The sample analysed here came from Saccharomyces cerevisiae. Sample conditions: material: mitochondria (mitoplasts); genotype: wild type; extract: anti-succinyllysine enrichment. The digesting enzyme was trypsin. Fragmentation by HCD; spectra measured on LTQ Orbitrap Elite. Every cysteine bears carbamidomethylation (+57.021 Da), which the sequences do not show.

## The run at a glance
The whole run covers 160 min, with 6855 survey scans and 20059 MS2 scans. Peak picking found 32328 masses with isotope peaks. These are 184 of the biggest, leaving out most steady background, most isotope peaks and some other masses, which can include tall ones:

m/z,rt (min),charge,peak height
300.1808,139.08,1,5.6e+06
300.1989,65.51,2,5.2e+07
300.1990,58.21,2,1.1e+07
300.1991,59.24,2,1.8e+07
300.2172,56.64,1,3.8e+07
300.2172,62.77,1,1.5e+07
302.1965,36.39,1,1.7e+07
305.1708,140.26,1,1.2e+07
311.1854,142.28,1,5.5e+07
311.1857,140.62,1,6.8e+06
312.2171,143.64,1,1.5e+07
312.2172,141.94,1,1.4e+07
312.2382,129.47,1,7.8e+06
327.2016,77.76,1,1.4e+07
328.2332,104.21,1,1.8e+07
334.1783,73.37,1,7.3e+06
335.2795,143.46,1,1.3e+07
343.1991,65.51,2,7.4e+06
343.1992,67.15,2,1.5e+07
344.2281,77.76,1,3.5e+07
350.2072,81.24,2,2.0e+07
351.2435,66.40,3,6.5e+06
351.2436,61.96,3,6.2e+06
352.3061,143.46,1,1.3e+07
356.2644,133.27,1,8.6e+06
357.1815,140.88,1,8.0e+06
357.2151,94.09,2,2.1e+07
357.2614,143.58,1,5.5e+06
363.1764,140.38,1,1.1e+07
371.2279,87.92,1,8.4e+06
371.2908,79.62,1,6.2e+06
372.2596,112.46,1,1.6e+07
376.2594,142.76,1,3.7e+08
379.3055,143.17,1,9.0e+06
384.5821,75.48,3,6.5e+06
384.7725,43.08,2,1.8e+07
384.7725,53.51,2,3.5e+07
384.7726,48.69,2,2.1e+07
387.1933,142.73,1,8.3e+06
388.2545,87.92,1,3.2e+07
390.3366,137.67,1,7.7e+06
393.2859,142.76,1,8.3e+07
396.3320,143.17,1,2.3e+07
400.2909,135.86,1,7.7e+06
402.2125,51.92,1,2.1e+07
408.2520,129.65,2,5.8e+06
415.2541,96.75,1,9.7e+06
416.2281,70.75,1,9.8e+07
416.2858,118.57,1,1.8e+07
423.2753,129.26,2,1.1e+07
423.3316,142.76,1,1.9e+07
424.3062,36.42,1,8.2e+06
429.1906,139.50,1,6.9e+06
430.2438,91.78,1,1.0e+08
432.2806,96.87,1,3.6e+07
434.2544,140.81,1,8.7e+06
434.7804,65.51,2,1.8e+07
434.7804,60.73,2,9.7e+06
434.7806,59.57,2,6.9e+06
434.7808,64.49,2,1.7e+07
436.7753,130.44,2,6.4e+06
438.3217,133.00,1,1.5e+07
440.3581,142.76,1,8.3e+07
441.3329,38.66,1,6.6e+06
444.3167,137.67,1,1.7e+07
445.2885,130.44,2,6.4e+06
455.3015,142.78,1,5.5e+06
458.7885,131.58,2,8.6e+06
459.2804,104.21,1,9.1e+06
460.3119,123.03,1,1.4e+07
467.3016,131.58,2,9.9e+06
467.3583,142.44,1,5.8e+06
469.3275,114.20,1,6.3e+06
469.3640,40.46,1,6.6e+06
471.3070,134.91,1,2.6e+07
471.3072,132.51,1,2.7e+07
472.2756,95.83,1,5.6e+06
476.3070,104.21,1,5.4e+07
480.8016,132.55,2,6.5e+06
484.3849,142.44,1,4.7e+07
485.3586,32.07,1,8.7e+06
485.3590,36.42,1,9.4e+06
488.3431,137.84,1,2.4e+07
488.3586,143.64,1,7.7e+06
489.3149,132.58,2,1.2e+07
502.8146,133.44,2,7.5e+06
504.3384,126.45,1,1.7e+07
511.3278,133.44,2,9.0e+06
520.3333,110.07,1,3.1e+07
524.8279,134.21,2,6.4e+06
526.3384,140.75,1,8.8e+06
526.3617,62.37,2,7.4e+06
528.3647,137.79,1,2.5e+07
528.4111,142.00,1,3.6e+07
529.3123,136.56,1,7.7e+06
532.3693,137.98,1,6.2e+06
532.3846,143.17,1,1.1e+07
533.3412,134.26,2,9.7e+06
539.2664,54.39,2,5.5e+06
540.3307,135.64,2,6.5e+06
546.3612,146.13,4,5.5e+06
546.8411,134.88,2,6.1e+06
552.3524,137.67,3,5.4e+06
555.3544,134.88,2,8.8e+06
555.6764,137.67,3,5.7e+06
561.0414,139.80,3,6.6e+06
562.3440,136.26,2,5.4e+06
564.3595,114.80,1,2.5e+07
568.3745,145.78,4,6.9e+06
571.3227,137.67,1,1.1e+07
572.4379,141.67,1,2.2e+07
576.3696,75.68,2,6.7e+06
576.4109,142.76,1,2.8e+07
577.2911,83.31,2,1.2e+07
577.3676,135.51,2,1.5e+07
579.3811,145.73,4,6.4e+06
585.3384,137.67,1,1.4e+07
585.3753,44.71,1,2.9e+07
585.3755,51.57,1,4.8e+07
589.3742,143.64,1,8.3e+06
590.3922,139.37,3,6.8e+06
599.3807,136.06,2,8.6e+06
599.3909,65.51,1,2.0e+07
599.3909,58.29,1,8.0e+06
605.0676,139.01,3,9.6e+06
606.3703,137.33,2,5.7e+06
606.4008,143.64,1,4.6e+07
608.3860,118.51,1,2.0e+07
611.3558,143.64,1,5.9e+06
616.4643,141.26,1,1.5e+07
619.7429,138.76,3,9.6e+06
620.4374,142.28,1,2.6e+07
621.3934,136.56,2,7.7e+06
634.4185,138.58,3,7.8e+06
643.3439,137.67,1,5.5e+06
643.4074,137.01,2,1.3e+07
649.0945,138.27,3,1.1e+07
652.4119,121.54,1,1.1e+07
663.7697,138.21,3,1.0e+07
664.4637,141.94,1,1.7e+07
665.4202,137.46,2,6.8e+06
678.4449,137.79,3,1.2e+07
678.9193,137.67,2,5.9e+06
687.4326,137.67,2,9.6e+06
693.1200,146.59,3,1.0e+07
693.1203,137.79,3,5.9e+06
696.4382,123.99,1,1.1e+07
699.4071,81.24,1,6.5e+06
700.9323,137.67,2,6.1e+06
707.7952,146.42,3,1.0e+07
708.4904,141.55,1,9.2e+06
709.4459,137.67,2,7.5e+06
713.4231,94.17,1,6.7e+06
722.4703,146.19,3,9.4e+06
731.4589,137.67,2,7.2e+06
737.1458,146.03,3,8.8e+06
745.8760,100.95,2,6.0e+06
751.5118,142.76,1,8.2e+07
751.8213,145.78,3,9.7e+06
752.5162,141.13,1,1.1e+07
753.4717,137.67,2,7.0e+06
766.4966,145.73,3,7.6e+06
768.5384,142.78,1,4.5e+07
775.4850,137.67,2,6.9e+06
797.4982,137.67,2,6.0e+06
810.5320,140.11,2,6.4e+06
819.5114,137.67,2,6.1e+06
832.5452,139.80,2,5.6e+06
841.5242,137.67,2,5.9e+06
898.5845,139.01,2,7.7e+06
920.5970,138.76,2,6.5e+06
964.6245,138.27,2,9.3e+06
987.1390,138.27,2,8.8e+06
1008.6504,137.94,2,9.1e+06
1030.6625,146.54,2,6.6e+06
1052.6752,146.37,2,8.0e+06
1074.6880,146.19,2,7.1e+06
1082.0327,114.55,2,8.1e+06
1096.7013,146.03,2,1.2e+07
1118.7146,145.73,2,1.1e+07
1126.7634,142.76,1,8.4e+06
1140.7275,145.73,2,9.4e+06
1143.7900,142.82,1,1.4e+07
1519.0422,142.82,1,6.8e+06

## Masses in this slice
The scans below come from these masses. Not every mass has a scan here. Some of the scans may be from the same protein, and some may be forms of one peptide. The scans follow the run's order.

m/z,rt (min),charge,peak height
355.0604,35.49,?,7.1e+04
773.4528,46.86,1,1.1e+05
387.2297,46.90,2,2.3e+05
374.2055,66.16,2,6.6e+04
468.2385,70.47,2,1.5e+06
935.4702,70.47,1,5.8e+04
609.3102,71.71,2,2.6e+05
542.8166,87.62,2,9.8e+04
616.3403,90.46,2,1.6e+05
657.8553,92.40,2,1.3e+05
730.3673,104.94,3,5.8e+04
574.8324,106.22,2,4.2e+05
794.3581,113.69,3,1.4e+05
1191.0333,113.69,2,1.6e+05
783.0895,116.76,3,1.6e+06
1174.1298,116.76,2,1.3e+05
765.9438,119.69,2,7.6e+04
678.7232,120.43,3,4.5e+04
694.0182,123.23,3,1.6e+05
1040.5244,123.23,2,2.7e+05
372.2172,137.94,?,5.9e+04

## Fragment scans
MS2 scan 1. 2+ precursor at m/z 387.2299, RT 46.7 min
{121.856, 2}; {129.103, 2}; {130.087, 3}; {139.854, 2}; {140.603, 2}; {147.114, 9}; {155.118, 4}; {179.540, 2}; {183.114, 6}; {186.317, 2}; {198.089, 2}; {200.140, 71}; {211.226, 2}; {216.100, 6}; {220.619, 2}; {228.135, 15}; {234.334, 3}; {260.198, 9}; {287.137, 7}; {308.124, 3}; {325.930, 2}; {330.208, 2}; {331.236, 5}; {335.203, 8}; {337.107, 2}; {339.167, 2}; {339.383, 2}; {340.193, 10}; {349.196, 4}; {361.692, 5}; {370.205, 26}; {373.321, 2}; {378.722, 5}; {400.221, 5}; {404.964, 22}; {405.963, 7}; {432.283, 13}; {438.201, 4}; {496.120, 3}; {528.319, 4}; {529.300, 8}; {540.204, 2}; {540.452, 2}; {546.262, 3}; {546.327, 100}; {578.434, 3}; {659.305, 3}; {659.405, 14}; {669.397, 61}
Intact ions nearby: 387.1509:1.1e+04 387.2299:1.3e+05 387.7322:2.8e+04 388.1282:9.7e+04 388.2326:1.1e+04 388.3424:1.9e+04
Annotated peaks: 546.327: y5; 200.140: a2; 228.135: b2; 659.405: y6; 432.283: y4; 147.114: y1; 260.198: y2; 529.300: y5-NH3; 287.137: internal-NTA; 216.100: internal-NT; 400.221: internal-INTA; 331.236: y3; 378.722: parent-NH3++; 528.319: y5-H2O; 130.087: y1-NH3; 129.103: y1-H2O; 198.089: internal-NT-H2O; 330.208: y6++
Candidates, best first: {"NINTALK": "very high"}
Source protein: Potassium-activated aldehyde dehydrogenase, mitochondrial (ALD4, P46367)

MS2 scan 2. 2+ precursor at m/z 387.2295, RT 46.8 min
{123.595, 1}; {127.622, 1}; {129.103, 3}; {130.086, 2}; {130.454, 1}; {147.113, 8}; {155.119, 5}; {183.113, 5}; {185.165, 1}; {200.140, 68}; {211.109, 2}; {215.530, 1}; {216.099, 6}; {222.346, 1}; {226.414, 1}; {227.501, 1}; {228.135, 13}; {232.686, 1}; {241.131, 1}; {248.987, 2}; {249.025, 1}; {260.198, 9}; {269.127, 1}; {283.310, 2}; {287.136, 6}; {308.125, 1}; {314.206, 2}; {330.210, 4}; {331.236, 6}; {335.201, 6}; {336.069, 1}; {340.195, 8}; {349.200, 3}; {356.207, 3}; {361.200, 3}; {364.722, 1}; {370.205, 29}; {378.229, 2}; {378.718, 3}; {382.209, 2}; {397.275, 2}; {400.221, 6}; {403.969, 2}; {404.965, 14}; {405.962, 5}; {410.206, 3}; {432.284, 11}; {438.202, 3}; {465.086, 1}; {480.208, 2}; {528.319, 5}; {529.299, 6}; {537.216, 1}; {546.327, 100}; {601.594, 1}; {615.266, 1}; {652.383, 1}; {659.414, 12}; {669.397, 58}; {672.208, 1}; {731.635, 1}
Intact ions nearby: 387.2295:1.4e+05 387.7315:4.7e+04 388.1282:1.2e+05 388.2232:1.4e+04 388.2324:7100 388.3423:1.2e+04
Same precursor as scan 1 and at about the same time. Shared peaks include that scan's b2, y1, y2, y3, y4, y5, y6 and y6++.
Annotated peaks: 546.327: y5; 200.140: a2; 228.135: b2; 659.414: y6; 432.284: y4; 260.198: y2; 147.113: y1; 287.136: internal-NTA; 529.299: y5-NH3; 216.099: internal-NT; 400.221: internal-INTA; 331.236: y3; 528.319: y5-H2O; 330.210: y6++; 378.718: parent-NH3++; 129.103: y1-H2O; 130.086: y1-NH3; 211.109: b2-NH3; 314.206: y3-NH3; 378.229: parent-H2O++; 269.127: internal-NTA-H2O
Candidates, best first: {"NINTALK": "very high"}
Source protein: Potassium-activated aldehyde dehydrogenase, mitochondrial (ALD4, P46367)

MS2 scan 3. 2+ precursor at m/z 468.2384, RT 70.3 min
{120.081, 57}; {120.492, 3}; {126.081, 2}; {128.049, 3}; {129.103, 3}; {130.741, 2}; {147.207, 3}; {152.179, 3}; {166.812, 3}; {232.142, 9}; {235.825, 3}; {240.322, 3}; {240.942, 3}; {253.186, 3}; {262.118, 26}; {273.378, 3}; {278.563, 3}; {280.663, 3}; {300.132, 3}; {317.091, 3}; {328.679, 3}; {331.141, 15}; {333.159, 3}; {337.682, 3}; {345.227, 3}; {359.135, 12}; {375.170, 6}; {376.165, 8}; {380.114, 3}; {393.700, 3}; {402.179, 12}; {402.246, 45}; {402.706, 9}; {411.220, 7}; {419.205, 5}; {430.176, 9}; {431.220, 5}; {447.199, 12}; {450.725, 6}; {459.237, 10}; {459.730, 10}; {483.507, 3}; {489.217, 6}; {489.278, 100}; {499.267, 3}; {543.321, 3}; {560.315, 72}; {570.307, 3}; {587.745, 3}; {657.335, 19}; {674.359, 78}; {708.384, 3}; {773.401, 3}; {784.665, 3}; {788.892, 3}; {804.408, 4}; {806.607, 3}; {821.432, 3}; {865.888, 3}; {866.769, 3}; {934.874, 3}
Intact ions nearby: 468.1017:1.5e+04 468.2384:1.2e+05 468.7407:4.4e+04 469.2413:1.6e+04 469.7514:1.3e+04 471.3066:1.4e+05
Annotated peaks: 489.278: y5; 674.359: y7; 560.315: y6; 120.081: imm(F); 402.246: y4; 262.118: b3; 657.335: y7-NH3; 447.199: b5; 359.135: b4-NH3; 459.237: parent-H2O++; 459.730: parent-NH3++; 402.706: y8-NH3++; 430.176: b5-NH3; 232.142: y2; 376.165: b4; 411.220: y8++; 419.205: a5; 431.220: y9-NH3++; 804.408: y8-NH3; 821.432: y8; 337.682: y7++; 280.663: y6++; 345.227: y3; 328.679: y7-H2O++
Candidates, best first: {"GGFNASGLGR": "very high"}
Source protein: Potassium-activated aldehyde dehydrogenase, mitochondrial (ALD4, P46367)

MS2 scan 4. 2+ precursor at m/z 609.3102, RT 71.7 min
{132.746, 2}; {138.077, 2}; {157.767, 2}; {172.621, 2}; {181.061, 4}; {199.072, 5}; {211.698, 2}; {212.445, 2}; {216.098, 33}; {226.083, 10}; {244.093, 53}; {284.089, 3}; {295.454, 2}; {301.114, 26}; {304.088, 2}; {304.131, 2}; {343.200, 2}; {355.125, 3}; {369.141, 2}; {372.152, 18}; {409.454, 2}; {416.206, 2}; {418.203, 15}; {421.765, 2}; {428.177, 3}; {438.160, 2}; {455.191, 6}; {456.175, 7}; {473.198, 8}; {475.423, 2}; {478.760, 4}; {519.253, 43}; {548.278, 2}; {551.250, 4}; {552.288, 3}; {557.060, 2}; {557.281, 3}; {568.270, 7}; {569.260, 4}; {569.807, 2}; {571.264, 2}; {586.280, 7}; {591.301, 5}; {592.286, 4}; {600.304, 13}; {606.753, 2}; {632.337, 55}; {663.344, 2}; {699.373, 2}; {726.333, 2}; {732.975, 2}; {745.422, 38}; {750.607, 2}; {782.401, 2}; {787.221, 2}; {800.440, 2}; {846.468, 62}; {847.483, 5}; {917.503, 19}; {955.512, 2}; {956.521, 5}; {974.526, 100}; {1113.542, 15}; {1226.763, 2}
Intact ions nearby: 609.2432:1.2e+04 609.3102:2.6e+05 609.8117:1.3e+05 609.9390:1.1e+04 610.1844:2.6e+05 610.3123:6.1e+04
Annotated peaks: 974.526: y10; 846.468: y8; 632.337: y6; 244.093: b2; 519.253: y5; 745.422: y7; 216.098: a2; 301.114: b3; 917.503: y9; 372.152: b4; 418.203: y4; 600.304: parent-H2O++; 226.083: b2-H2O; 473.198: b5; 568.270: b6-H2O; 586.280: b6; 456.175: b5-NH3; 455.191: b5-H2O; 956.521: y10-H2O; 569.260: b6-NH3; 478.760: y10-H2O++; 355.125: b4-NH3; 552.288: y11++; 284.089: b3-NH3; 782.401: b8-H2O; 699.373: b7; 343.200: internal-GATL
Candidates, best first: {"NEGATLITGGER": "very high"}
Source protein: Potassium-activated aldehyde dehydrogenase, mitochondrial (ALD4, P46367)

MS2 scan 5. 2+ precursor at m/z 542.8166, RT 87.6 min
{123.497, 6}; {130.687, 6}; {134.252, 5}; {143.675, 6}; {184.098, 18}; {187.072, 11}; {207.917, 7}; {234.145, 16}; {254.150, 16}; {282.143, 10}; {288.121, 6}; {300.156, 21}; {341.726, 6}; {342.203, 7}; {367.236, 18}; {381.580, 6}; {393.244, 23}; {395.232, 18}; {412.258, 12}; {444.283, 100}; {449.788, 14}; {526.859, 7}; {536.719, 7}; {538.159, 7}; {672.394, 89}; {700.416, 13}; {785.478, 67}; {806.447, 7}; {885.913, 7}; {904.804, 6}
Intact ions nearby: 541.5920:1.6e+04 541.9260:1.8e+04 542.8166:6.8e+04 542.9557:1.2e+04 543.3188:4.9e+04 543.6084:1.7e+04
Annotated peaks: 444.283: y4; 672.394: y5; 785.478: y6; 393.244: y6++; 300.156: b3; 395.232: b4-H2O; 234.145: y2; 449.788: y7++; 187.072: b2; 282.143: b3-H2O; 342.203: internal-IK[+100.0160]
Candidates, best first: {"EGIIK[+100.0160]PISK": "very high"}
Source protein: Small ribosomal subunit protein eS25A (RPS25A, Q3E792) (or a close relative)

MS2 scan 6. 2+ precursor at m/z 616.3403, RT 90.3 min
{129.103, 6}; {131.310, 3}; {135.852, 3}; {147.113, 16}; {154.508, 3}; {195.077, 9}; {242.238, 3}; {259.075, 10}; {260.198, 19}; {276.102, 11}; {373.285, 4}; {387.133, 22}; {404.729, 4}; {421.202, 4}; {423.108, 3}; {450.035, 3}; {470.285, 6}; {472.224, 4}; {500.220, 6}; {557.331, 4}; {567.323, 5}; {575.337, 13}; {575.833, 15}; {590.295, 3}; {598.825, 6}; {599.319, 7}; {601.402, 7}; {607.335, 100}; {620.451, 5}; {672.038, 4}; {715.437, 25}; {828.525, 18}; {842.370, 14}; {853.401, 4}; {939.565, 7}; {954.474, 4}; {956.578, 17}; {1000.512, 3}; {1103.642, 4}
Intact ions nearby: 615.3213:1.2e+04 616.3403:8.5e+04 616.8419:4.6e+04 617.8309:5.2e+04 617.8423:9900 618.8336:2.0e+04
Annotated peaks: 607.335: parent-H2O++; 715.437: y5; 387.133: b3-NH3; 260.198: y2; 828.525: y6; 956.578: y7; 147.113: y1; 842.370: b6-NH3; 276.102: b2; 259.075: b2-NH3; 601.402: y4; 939.565: y7-NH3; 500.220: b4-NH3; 129.103: y1-H2O; 470.285: y7-NH3++; 954.474: b7-H2O; 373.285: y3; 421.202: b6-H2O++
Candidates, best first: {"QM[+15.9949]QLNK[+100.0160]ILK": "high"}
Source protein: Potassium-activated aldehyde dehydrogenase, mitochondrial (ALD4, P46367)

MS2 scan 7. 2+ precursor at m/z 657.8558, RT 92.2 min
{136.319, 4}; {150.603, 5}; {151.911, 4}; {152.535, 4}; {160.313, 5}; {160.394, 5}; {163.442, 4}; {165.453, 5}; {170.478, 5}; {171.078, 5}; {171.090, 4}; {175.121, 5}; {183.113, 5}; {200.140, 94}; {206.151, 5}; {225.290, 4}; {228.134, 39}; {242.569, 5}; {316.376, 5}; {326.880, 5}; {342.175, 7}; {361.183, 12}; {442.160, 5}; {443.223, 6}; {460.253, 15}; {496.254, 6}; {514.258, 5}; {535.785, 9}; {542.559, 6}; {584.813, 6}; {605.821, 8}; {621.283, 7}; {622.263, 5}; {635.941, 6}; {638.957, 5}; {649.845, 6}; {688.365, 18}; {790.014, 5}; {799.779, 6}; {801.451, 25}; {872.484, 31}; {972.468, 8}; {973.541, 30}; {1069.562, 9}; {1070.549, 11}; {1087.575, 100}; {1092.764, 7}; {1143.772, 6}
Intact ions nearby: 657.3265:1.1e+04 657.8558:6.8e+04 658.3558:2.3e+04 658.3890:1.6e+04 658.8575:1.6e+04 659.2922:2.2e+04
Compared with scan 1, the neutral mass is about 541.25 Da heavier. Shared peaks include scan 1's b2. Moved by the same mass: that scan's y1 to 688.365 (y5 here), y2 to 801.451 (y6 here), y3 to 872.484 (y7 here), y4 to 973.541 (y8 here), y5 to 1087.575 (y9 here).
Annotated peaks: 1087.575: y9; 200.140: a2; 228.134: b2; 872.484: y7; 973.541: y8; 801.451: y6; 688.365: y5; 460.253: y4; 361.183: y3; 1070.549: y9-NH3; 535.785: y9-NH3++; 1069.562: y9-H2O; 342.175: b3; 496.254: b5-H2O; 443.223: b4; 514.258: b5; 175.121: y1
Candidates, best first: {"NINTALK[+100.0160]VADR": "high"}
Source protein: Potassium-activated aldehyde dehydrogenase, mitochondrial (ALD4, P46367)

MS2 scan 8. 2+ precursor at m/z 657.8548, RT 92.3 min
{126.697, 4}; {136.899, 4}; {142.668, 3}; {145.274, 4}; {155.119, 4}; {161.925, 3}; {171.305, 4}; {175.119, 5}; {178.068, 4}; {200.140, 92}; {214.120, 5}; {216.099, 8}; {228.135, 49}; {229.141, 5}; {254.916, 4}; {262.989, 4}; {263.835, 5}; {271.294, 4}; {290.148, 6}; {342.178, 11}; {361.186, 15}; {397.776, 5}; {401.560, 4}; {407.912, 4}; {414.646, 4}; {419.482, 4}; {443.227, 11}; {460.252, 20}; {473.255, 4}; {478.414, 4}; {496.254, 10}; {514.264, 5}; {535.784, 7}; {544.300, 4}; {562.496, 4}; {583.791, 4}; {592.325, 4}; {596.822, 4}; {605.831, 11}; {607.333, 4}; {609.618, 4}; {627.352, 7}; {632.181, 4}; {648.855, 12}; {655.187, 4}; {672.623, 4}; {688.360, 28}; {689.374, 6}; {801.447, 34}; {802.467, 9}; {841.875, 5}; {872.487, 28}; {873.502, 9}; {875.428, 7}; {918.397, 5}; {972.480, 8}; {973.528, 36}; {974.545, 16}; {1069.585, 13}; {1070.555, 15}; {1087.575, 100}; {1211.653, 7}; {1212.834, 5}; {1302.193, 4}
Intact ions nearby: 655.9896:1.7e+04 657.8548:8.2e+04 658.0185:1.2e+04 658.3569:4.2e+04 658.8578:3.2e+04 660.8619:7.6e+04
Same precursor as scan 7 and at about the same time. Shared peaks include that scan's y1, y3, y4, y5, y6, y7, y8 and y9.
Annotated peaks: 1087.575: y9; 200.140: a2; 228.135: b2; 973.528: y8; 801.447: y6; 688.360: y5; 872.487: y7; 460.252: y4; 1070.555: y9-NH3; 361.186: y3; 648.855: parent-H2O++; 342.178: b3; 443.227: b4; 496.254: b5-H2O; 216.099: internal-NT; 535.784: y9-NH3++; 627.352: b6; 290.148: y2; 175.119: y1; 514.264: b5; 592.325: y10-NH3++; 544.300: y9++
Candidates, best first: {"NINTALK[+100.0160]VADR": "high"}
Source protein: Potassium-activated aldehyde dehydrogenase, mitochondrial (ALD4, P46367)

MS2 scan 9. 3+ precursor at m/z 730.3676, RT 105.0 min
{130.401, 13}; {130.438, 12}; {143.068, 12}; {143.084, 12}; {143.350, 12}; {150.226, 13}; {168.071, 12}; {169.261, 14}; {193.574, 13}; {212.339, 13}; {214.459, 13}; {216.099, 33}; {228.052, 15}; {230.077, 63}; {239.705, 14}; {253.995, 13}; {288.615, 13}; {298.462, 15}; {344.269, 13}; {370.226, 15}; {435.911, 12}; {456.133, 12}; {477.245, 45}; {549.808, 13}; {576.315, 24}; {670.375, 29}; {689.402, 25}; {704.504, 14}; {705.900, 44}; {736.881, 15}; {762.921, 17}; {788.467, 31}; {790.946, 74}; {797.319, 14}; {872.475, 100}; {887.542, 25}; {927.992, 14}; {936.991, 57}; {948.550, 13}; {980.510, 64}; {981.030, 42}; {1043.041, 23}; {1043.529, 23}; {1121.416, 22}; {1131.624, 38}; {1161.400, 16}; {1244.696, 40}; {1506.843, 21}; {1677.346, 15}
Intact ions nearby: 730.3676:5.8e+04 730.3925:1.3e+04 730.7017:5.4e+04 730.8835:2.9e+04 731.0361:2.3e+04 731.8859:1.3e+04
Annotated peaks: 872.475: y17++; 790.946: y16++; 980.510: y19++; 230.077: b2; 936.991: y18++; 705.900: y14++; 670.375: y13++; 1506.843: y15-NH3; 927.992: y18-H2O++; 549.808: y10++
Candidates, best first: {"NDSEYGLAAGIHTSNINTALK": "high"}
Source protein: Potassium-activated aldehyde dehydrogenase, mitochondrial (ALD4, P46367)

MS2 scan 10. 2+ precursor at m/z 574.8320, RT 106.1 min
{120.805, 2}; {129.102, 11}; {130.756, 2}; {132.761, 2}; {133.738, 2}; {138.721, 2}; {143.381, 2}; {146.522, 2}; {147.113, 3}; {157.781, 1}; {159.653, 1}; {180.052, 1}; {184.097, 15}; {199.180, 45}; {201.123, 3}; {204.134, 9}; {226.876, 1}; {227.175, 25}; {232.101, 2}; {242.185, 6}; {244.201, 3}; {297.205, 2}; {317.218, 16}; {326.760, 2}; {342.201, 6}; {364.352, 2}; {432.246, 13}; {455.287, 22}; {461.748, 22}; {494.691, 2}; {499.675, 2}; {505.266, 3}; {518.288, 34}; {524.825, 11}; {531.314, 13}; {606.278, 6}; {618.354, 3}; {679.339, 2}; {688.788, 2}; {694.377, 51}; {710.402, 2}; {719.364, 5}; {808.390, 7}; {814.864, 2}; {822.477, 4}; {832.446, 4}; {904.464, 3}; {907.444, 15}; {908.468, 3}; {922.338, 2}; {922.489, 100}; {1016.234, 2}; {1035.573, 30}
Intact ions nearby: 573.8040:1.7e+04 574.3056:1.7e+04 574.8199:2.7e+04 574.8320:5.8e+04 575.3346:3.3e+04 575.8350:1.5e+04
Annotated peaks: 922.489: y7; 694.377: y6; 199.180: a2; 518.288: y8++; 1035.573: y8; 227.175: b2; 461.748: y7++; 455.287: b3; 317.218: y3; 432.246: y4; 531.314: y5; 129.102: y1-H2O; 204.134: y2; 606.278: internal-K[+100.0160]YVD; 342.201: internal-LK[+100.0160]; 832.446: b6; 618.354: b4; 505.266: internal-LK[+100.0160]Y; 147.113: y1
Candidates, best first: {"ILK[+100.0160]YVDIGK": "very high"}
Source protein: Potassium-activated aldehyde dehydrogenase, mitochondrial (ALD4, P46367)

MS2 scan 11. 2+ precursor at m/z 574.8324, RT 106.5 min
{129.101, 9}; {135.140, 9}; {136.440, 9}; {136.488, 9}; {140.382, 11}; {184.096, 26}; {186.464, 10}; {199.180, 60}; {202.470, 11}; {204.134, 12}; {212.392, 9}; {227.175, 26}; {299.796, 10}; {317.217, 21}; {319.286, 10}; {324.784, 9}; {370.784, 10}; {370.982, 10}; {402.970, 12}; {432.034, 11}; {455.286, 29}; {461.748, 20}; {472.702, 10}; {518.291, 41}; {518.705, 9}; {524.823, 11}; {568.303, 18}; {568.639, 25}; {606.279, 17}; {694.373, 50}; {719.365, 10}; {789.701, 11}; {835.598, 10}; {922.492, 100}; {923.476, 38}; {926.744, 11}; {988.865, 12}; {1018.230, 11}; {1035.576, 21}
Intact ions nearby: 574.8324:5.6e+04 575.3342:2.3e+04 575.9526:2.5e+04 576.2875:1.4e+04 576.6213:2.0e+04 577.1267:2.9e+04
Same precursor as scan 10 and at about the same time. Shared peaks include scan 10's b3, y2, y3, y6, y7, y7++, y8 and y8++.
Annotated peaks: 922.492: y7; 199.180: a2; 694.373: y6; 518.291: y8++; 455.286: b3; 227.175: b2; 1035.576: y8; 317.217: y3; 461.748: y7++; 606.279: internal-K[+100.0160]YVD; 204.134: y2; 129.101: y1-H2O
Candidates, best first: {"ILK[+100.0160]YVDIGK": "very high"}
Source protein: Potassium-activated aldehyde dehydrogenase, mitochondrial (ALD4, P46367)

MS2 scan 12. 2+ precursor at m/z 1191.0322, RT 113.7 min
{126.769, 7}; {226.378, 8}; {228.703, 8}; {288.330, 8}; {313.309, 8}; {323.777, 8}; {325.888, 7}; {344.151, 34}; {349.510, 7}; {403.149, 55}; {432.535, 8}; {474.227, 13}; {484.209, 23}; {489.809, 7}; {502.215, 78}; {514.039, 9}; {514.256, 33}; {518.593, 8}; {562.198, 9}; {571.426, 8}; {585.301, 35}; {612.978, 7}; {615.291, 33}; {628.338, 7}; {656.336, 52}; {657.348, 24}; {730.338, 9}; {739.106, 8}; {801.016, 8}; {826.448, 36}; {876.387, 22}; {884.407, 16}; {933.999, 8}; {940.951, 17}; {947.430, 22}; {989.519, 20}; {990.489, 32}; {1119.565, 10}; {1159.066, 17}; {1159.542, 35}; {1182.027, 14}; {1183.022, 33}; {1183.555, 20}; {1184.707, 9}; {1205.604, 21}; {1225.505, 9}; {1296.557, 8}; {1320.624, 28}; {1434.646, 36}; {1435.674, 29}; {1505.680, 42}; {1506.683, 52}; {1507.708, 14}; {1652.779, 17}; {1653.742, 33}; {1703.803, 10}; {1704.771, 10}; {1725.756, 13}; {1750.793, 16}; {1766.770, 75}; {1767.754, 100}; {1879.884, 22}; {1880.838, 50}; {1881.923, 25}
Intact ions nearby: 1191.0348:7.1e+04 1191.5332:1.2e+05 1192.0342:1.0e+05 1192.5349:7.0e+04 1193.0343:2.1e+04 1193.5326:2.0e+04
Annotated peaks: 502.215: b5; 1766.770: y17; 403.149: b4; 1506.683: y15 isotope; 656.336: y7; 1505.680: y15; 826.448: y9; 1434.646: y14; 585.301: y6; 344.151: y3; 514.256: y5; 615.291: b6; 1320.624: y13; 484.209: b5-H2O; 876.387: b8; 1879.884: y18; 947.430: b9; 1205.604: y12; 989.519: y10; 1182.027: parent-H2O++; 1725.756: b16
Candidates, best first: {"SADEVINM[+15.9949]ANDSEYGLAAGIHTS": "very high"}
Source protein: Potassium-activated aldehyde dehydrogenase, mitochondrial (ALD4, P46367)

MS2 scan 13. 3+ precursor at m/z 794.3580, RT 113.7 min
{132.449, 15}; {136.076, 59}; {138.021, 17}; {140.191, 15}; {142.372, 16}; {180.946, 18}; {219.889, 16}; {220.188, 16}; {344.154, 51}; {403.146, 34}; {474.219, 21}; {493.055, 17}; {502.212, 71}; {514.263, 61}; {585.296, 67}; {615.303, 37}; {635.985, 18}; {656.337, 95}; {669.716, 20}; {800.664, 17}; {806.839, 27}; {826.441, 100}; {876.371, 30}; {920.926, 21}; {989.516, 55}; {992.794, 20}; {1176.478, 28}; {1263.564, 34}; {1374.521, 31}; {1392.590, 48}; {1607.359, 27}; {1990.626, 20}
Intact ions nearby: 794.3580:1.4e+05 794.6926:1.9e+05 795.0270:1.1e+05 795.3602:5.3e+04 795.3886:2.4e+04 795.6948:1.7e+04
Same neutral mass as scan 12, in a different charge state and at about the same time. The peaks in common include that scan's b6, b8, y3, y5, y6, y7, y9 and y10.
Annotated peaks: 826.441: y9; 656.337: y7; 502.212: b5; 585.296: y6; 514.263: y5; 136.076: imm(Y); 989.516: y10; 344.154: y3; 615.303: b6; 403.146: b4; 1374.521: b13-H2O; 876.371: b8; 1176.478: b11; 474.219: a5
Candidates, best first: {"SADEVINM[+15.9949]ANDSEYGLAAGIHTS": "very high"}
Source protein: Potassium-activated aldehyde dehydrogenase, mitochondrial (ALD4, P46367)

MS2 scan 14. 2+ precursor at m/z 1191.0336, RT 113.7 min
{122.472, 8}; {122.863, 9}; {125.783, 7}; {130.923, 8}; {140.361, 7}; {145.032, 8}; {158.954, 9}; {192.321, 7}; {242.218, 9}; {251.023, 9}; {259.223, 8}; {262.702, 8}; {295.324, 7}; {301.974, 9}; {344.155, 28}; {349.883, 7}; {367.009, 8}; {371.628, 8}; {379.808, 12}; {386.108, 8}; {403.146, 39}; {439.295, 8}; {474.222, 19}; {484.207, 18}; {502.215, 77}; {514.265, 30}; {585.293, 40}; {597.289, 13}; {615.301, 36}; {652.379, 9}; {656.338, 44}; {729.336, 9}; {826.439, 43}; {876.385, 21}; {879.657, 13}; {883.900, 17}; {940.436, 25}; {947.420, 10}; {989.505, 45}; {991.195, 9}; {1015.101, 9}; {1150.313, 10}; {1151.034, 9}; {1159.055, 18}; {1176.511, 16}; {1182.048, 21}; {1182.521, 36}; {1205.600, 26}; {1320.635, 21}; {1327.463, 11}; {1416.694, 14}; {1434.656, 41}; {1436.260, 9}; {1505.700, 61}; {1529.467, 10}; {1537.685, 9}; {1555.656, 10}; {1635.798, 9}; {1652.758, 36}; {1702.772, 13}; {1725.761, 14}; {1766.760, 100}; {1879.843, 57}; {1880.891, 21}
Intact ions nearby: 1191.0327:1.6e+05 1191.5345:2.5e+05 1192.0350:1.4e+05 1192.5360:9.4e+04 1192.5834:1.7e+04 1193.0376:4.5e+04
The same neutral mass as scan 13, in a different charge state and at about the same time. Shared peaks include scan 13's b6, b8, y3, y5, y6, y7, y9 and y10.
Annotated peaks: 1766.760: y17; 502.215: b5; 1505.700: y15; 1879.843: y18; 989.505: y10; 656.338: y7; 826.439: y9; 1434.656: y14; 585.293: y6; 403.146: b4; 615.301: b6; 1182.521: parent-NH3++; 514.265: y5; 344.155: y3; 1205.600: y12; 940.436: y18++; 1182.048: parent-H2O++; 876.385: b8; 474.222: a5; 484.207: b5-H2O; 883.900: y17++; 1725.761: b16; 597.289: b6-H2O; 1702.772: y17-CH4SO; 947.420: b9; 729.336: b7
Candidates, best first: {"SADEVINM[+15.9949]ANDSEYGLAAGIHTS": "very high"}
Source protein: Potassium-activated aldehyde dehydrogenase, mitochondrial (ALD4, P46367)

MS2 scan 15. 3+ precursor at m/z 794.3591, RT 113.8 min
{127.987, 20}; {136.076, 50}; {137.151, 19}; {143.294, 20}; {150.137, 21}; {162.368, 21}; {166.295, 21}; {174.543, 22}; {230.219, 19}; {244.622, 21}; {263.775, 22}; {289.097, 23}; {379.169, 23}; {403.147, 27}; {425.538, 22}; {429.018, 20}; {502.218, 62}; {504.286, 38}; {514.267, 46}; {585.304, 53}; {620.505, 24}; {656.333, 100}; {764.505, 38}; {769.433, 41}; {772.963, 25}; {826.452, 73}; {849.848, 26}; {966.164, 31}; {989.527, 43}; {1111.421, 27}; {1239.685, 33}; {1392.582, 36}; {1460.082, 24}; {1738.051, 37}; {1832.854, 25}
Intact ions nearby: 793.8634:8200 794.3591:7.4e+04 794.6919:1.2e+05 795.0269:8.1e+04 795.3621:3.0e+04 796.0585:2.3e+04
Same neutral mass as scan 14, in a different charge state and at about the same time. The peaks in common include that scan's b4, b5, y5, y6, y7, y9 and y10.
Annotated peaks: 656.333: y7; 826.452: y9; 502.218: b5; 585.304: y6; 136.076: imm(Y); 514.267: y5; 989.527: y10; 769.433: y8; 1392.582: b13; 403.147: b4
Candidates, best first: {"SADEVINM[+15.9949]ANDSEYGLAAGIHTS": "high"}
Source protein: Potassium-activated aldehyde dehydrogenase, mitochondrial (ALD4, P46367)

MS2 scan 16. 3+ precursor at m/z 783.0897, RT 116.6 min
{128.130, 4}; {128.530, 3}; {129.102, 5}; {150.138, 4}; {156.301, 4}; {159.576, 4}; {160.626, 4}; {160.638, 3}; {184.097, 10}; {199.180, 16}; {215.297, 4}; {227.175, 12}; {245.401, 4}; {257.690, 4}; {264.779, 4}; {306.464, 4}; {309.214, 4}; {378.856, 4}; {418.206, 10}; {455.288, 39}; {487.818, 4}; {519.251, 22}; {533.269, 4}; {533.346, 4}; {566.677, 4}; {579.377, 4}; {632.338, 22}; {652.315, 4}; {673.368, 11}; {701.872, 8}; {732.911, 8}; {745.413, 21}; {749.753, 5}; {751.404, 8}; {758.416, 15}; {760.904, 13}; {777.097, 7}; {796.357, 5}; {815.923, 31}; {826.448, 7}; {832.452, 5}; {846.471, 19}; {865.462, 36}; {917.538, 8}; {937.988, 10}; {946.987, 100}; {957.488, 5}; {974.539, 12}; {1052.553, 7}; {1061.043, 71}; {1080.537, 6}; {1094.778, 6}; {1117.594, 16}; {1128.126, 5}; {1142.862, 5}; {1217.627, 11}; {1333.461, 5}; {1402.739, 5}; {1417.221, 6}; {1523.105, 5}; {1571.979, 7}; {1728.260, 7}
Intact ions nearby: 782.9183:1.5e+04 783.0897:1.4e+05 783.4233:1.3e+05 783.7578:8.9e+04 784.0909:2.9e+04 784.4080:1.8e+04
Compared with scan 11, this peptide measures about 1198.60 Da heavier. Shared peaks include scan 11's b2 and b3. Shifted by that mass, divided by the ion's charge: that scan's y2 to 1402.739 (y14 here), y7++ to 1061.043 (y19++ here), y8++ to 1117.594 (y20++ here).
Annotated peaks: 946.987: y18++; 1061.043: y19++; 455.288: b3; 865.462: y17++; 815.923: y16++; 519.251: y5; 632.338: y6; 745.413: y7; 846.471: y8; 1117.594: y20++; 199.180: a2; 758.416: y15++; 974.539: y10; 227.175: b2; 1217.627: y12; 673.368: y13++; 418.206: y4; 937.988: y18-H2O++; 751.404: b13++; 701.872: y14++; 777.097: parent-H2O+++; 1402.739: y14; 832.452: b6; 957.488: y10-NH3
Candidates, best first: {"ILK[+100.0160]YVDIGKNEGATLITGGER": "very high"}
Source protein: Potassium-activated aldehyde dehydrogenase, mitochondrial (ALD4, P46367)

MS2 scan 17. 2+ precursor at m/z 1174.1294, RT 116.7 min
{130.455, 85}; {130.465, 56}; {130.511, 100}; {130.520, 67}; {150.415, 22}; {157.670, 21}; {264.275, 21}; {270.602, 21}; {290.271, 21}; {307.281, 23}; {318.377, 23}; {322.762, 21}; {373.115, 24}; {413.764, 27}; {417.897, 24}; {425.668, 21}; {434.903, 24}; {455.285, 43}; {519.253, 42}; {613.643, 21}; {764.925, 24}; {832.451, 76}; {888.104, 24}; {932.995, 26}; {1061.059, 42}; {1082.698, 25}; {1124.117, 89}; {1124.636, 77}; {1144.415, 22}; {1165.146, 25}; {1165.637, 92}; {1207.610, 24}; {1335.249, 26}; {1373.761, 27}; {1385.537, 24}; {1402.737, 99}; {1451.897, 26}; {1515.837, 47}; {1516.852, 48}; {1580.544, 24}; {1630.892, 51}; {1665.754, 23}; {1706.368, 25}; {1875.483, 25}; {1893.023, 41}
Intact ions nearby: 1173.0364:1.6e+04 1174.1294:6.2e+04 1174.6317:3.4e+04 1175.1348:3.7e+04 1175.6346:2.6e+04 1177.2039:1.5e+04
Same neutral mass as scan 16, in a different charge state and at about the same time. Recurring here: scan 16's b3, b6, y5, y14 and y19++.
Annotated peaks: 1402.737: y14; 1165.637: parent-NH3++; 832.451: b6; 1516.852: y15 isotope; 1515.837: y15; 455.285: b3; 1061.059: y19++; 519.253: y5; 1373.761: b11; 1165.146: parent-H2O++
Candidates, best first: {"ILK[+100.0160]YVDIGKNEGATLITGGER": "high"}
Source protein: Potassium-activated aldehyde dehydrogenase, mitochondrial (ALD4, P46367)

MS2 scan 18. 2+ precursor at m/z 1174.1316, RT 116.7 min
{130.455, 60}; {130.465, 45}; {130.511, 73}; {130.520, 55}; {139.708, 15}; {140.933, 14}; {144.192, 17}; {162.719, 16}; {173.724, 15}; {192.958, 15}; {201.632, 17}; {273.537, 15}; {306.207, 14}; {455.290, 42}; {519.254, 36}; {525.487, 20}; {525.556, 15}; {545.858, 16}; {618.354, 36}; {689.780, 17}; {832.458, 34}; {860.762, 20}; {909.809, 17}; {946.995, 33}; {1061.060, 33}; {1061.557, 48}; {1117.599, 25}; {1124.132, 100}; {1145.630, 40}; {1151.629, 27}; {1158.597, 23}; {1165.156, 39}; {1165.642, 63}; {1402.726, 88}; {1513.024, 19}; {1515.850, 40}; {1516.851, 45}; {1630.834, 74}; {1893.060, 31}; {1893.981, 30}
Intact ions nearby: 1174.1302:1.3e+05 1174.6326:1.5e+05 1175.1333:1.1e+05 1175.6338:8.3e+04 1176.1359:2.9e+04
Same neutral mass as scan 16, at another charge and at about the same time. Shared peaks include that scan's b3, b6, y5, y14, y18++, y19++ and y20++.
Annotated peaks: 1402.726: y14; 1630.834: y16; 1165.642: parent-NH3++; 1061.557: y19++ isotope; 1516.851: y15 isotope; 455.290: b3; 1515.850: y15; 618.354: b4; 519.254: y5; 832.458: b6; 1061.060: y19++; 946.995: y18++; 1117.599: y20++
Candidates, best first: {"ILK[+100.0160]YVDIGKNEGATLITGGER": "high"}
Source protein: Potassium-activated aldehyde dehydrogenase, mitochondrial (ALD4, P46367)

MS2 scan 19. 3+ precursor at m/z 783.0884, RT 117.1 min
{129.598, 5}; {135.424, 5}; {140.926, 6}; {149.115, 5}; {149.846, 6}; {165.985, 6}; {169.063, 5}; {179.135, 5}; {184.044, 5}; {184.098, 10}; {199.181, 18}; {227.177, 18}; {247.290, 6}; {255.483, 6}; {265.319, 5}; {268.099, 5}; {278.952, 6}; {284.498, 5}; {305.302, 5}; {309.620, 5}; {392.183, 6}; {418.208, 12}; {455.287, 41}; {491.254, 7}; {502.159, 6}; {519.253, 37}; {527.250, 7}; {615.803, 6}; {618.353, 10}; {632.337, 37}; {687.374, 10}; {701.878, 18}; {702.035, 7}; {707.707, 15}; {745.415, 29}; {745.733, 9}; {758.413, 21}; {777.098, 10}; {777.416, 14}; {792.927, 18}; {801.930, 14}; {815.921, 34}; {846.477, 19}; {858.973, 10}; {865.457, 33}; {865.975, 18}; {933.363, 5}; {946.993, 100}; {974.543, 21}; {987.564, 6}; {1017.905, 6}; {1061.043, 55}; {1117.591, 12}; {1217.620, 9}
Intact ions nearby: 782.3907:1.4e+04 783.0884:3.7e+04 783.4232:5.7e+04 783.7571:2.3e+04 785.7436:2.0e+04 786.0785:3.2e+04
The same neutral mass as scan 17, in a different charge state and at about the same time. Shared peaks include that scan's b3, y5 and y19++.
Annotated peaks: 946.993: y18++; 1061.043: y19++; 455.287: b3; 519.253: y5; 632.337: y6; 815.921: y16++; 865.457: y17++; 745.415: y7; 758.413: y15++; 974.543: y10; 846.477: y8; 227.177: b2; 792.927: b14-H2O++; 199.181: a2; 701.878: y14++; 777.416: parent-NH3+++; 801.930: b14++; 418.208: y4; 1117.591: y20++; 618.353: b4; 777.098: parent-H2O+++; 687.374: b11++; 1217.620: y12; 491.254: internal-K[+100.0160]YV; 392.183: internal-K[+100.0160]Y
Candidates, best first: {"ILK[+100.0160]YVDIGKNEGATLITGGER": "very high"}
Source protein: Potassium-activated aldehyde dehydrogenase, mitochondrial (ALD4, P46367)

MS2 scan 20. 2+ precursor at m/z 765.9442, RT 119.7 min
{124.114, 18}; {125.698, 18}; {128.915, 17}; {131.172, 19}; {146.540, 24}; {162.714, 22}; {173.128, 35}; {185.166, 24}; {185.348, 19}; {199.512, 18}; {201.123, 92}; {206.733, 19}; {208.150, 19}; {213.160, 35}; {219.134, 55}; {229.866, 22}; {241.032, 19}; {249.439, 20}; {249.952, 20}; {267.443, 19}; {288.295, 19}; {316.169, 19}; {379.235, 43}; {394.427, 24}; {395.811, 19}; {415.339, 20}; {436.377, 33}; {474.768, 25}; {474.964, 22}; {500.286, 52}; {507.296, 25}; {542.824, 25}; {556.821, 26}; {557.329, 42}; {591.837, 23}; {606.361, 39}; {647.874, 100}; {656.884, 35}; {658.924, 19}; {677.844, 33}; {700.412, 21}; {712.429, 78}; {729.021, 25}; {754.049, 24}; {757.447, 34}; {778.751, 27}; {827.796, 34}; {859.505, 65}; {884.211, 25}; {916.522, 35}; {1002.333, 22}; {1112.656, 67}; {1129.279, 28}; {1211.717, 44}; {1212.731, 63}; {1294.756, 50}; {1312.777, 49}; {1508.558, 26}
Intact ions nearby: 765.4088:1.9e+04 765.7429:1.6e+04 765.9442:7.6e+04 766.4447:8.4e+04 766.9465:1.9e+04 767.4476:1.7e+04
Annotated peaks: 647.874: b12-H2O++; 201.123: y2-H2O; 712.429: b6; 1112.656: b10; 859.505: b7; 1212.731: b11 isotope; 219.134: y2; 1294.756: b12-H2O; 1312.777: b12; 1211.717: b11; 606.361: b11++; 656.884: b12++; 916.522: b8; 213.160: b2; 757.447: parent-NH3++; 556.821: b10++; 507.296: b9++; 185.166: a2; 700.412: y13-H2O++
Candidates, best first: {"IVKEEIFGPVVTVT": "very high"}
Source protein: Potassium-activated aldehyde dehydrogenase, mitochondrial (ALD4, P46367)

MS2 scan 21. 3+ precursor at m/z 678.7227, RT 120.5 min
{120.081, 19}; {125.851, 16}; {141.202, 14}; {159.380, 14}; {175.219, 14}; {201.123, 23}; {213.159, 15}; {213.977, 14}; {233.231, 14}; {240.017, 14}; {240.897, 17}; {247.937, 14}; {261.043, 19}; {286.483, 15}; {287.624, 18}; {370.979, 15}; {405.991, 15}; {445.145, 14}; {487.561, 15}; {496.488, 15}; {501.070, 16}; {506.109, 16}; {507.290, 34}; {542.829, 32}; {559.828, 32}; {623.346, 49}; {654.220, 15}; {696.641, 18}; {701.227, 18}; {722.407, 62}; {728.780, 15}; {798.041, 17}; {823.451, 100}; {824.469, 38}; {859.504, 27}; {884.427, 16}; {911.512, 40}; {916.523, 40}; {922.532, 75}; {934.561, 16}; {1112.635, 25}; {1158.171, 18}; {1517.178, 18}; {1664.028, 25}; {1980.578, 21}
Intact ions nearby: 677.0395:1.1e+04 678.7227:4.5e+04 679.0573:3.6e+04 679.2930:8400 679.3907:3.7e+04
Relative to scan 20, this peptide measures about 503.27 Da heavier. Shared peaks include scan 20's b2, b7, b8, b9++ and b10. Shifted by that mass: that scan's y2 to 722.407 (y5 here).
Annotated peaks: 823.451: y6; 922.532: y7; 722.407: y5; 623.346: y4; 911.512: y15++; 916.523: b8; 507.290: b9++; 559.828: y9++; 859.504: b7; 1112.635: b10; 201.123: internal-VT; 120.081: imm(F); 213.159: b2
Candidates, best first: {"IVKEEIFGPVVTVTKFK[+100.0160]": "low", "IVKEEIFGPVVTVTK[+100.0160]FK": "low"}
Same sequence; the site is what is uncertain.
Source protein: Potassium-activated aldehyde dehydrogenase, mitochondrial (ALD4, P46367)

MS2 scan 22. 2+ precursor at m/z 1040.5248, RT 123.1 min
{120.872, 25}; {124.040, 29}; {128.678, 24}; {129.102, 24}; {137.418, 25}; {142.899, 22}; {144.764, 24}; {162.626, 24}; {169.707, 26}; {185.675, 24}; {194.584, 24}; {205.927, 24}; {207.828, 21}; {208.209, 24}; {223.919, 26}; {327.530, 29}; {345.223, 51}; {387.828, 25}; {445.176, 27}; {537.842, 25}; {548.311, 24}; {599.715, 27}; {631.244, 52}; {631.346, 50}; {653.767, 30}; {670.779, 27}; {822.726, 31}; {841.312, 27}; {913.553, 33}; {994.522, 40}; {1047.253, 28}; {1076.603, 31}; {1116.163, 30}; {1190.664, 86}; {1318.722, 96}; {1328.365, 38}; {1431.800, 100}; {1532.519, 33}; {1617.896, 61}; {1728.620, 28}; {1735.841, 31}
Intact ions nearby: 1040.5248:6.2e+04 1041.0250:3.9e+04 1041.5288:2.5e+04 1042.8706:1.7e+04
Annotated peaks: 1431.800: y11; 1318.722: y10; 1190.664: y9; 1617.896: y13; 631.244: b6-H2O; 345.223: y3; 913.553: y7; 1735.841: b14; 1076.603: y8; 445.176: b4-H2O
Candidates, best first: {"EM[+15.9949]SVDALQNYLQVK[+100.0160]AVR": "high"}
Source protein: Potassium-activated aldehyde dehydrogenase, mitochondrial (ALD4, P46367)

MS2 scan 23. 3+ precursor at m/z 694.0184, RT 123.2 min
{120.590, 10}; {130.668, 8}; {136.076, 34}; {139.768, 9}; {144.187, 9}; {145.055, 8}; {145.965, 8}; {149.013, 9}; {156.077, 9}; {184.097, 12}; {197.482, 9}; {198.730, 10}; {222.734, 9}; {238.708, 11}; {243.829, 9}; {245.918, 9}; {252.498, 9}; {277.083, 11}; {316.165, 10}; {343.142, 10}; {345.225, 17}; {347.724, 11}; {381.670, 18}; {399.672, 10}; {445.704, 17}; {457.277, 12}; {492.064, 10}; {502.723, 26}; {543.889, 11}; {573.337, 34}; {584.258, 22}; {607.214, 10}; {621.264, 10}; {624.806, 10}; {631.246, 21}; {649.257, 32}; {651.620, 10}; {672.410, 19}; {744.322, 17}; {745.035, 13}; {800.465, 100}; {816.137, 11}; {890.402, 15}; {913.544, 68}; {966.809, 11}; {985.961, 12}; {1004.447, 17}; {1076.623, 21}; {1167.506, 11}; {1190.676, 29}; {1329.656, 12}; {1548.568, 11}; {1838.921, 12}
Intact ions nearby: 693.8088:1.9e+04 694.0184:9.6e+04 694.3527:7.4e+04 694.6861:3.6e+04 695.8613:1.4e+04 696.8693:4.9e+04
The same neutral mass as scan 22, at another charge and at about the same time. Recurring here: that scan's y3, y7, y8 and y9.
Annotated peaks: 800.465: y6; 913.544: y7; 136.076: imm(Y); 573.337: y4; 649.257: b6; 1190.676: y9; 1076.623: y8; 631.246: b6-H2O; 672.410: y5; 1004.447: b9; 345.225: y3; 744.322: b7-H2O; 890.402: b8; 457.277: y7++; 277.083: b2; 1167.506: b10
Candidates, best first: {"EM[+15.9949]SVDALQNYLQVK[+100.0160]AVR": "very high"}
Source protein: Potassium-activated aldehyde dehydrogenase, mitochondrial (ALD4, P46367)

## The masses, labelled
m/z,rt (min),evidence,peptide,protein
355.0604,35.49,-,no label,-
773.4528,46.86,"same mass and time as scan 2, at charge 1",NINTALK,ALD4
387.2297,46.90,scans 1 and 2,NINTALK,ALD4
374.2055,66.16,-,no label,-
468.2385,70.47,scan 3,GGFNASGLGR,ALD4
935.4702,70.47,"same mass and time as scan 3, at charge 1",GGFNASGLGR,ALD4
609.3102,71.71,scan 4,NEGATLITGGER,ALD4
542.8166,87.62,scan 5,EGIIK[+100.0160]PISK,RPS25A (or a close relative)
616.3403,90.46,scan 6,QM[+15.9949]QLNK[+100.0160]ILK,ALD4
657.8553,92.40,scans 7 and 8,NINTALK[+100.0160]VADR,ALD4
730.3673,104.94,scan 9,NDSEYGLAAGIHTSNINTALK,ALD4
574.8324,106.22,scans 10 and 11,ILK[+100.0160]YVDIGK,ALD4
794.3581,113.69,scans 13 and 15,SADEVINM[+15.9949]ANDSEYGLAAGIHTS,ALD4
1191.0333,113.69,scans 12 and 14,SADEVINM[+15.9949]ANDSEYGLAAGIHTS,ALD4
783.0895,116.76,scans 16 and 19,ILK[+100.0160]YVDIGKNEGATLITGGER,ALD4
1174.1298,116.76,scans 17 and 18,ILK[+100.0160]YVDIGKNEGATLITGGER,ALD4
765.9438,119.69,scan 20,IVKEEIFGPVVTVT,ALD4
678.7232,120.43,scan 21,IVKEEIFGPVVTVTKFK[+100.0160] (site uncertain),ALD4
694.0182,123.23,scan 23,EM[+15.9949]SVDALQNYLQVK[+100.0160]AVR,ALD4
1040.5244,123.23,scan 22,EM[+15.9949]SVDALQNYLQVK[+100.0160]AVR,ALD4
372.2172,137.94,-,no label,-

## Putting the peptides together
- Scans 1, 2, 3, 4, 6, 7, 8, 9, 10, 11, 12, 13, 14, 15, 16, 17, 18, 19, 20, 21, 22 and 23: 12 peptides of Potassium-activated aldehyde dehydrogenase, mitochondrial (ALD4, P46367). These scans cover residues 369-395, 417-467 and 488-514 of its 519 residues.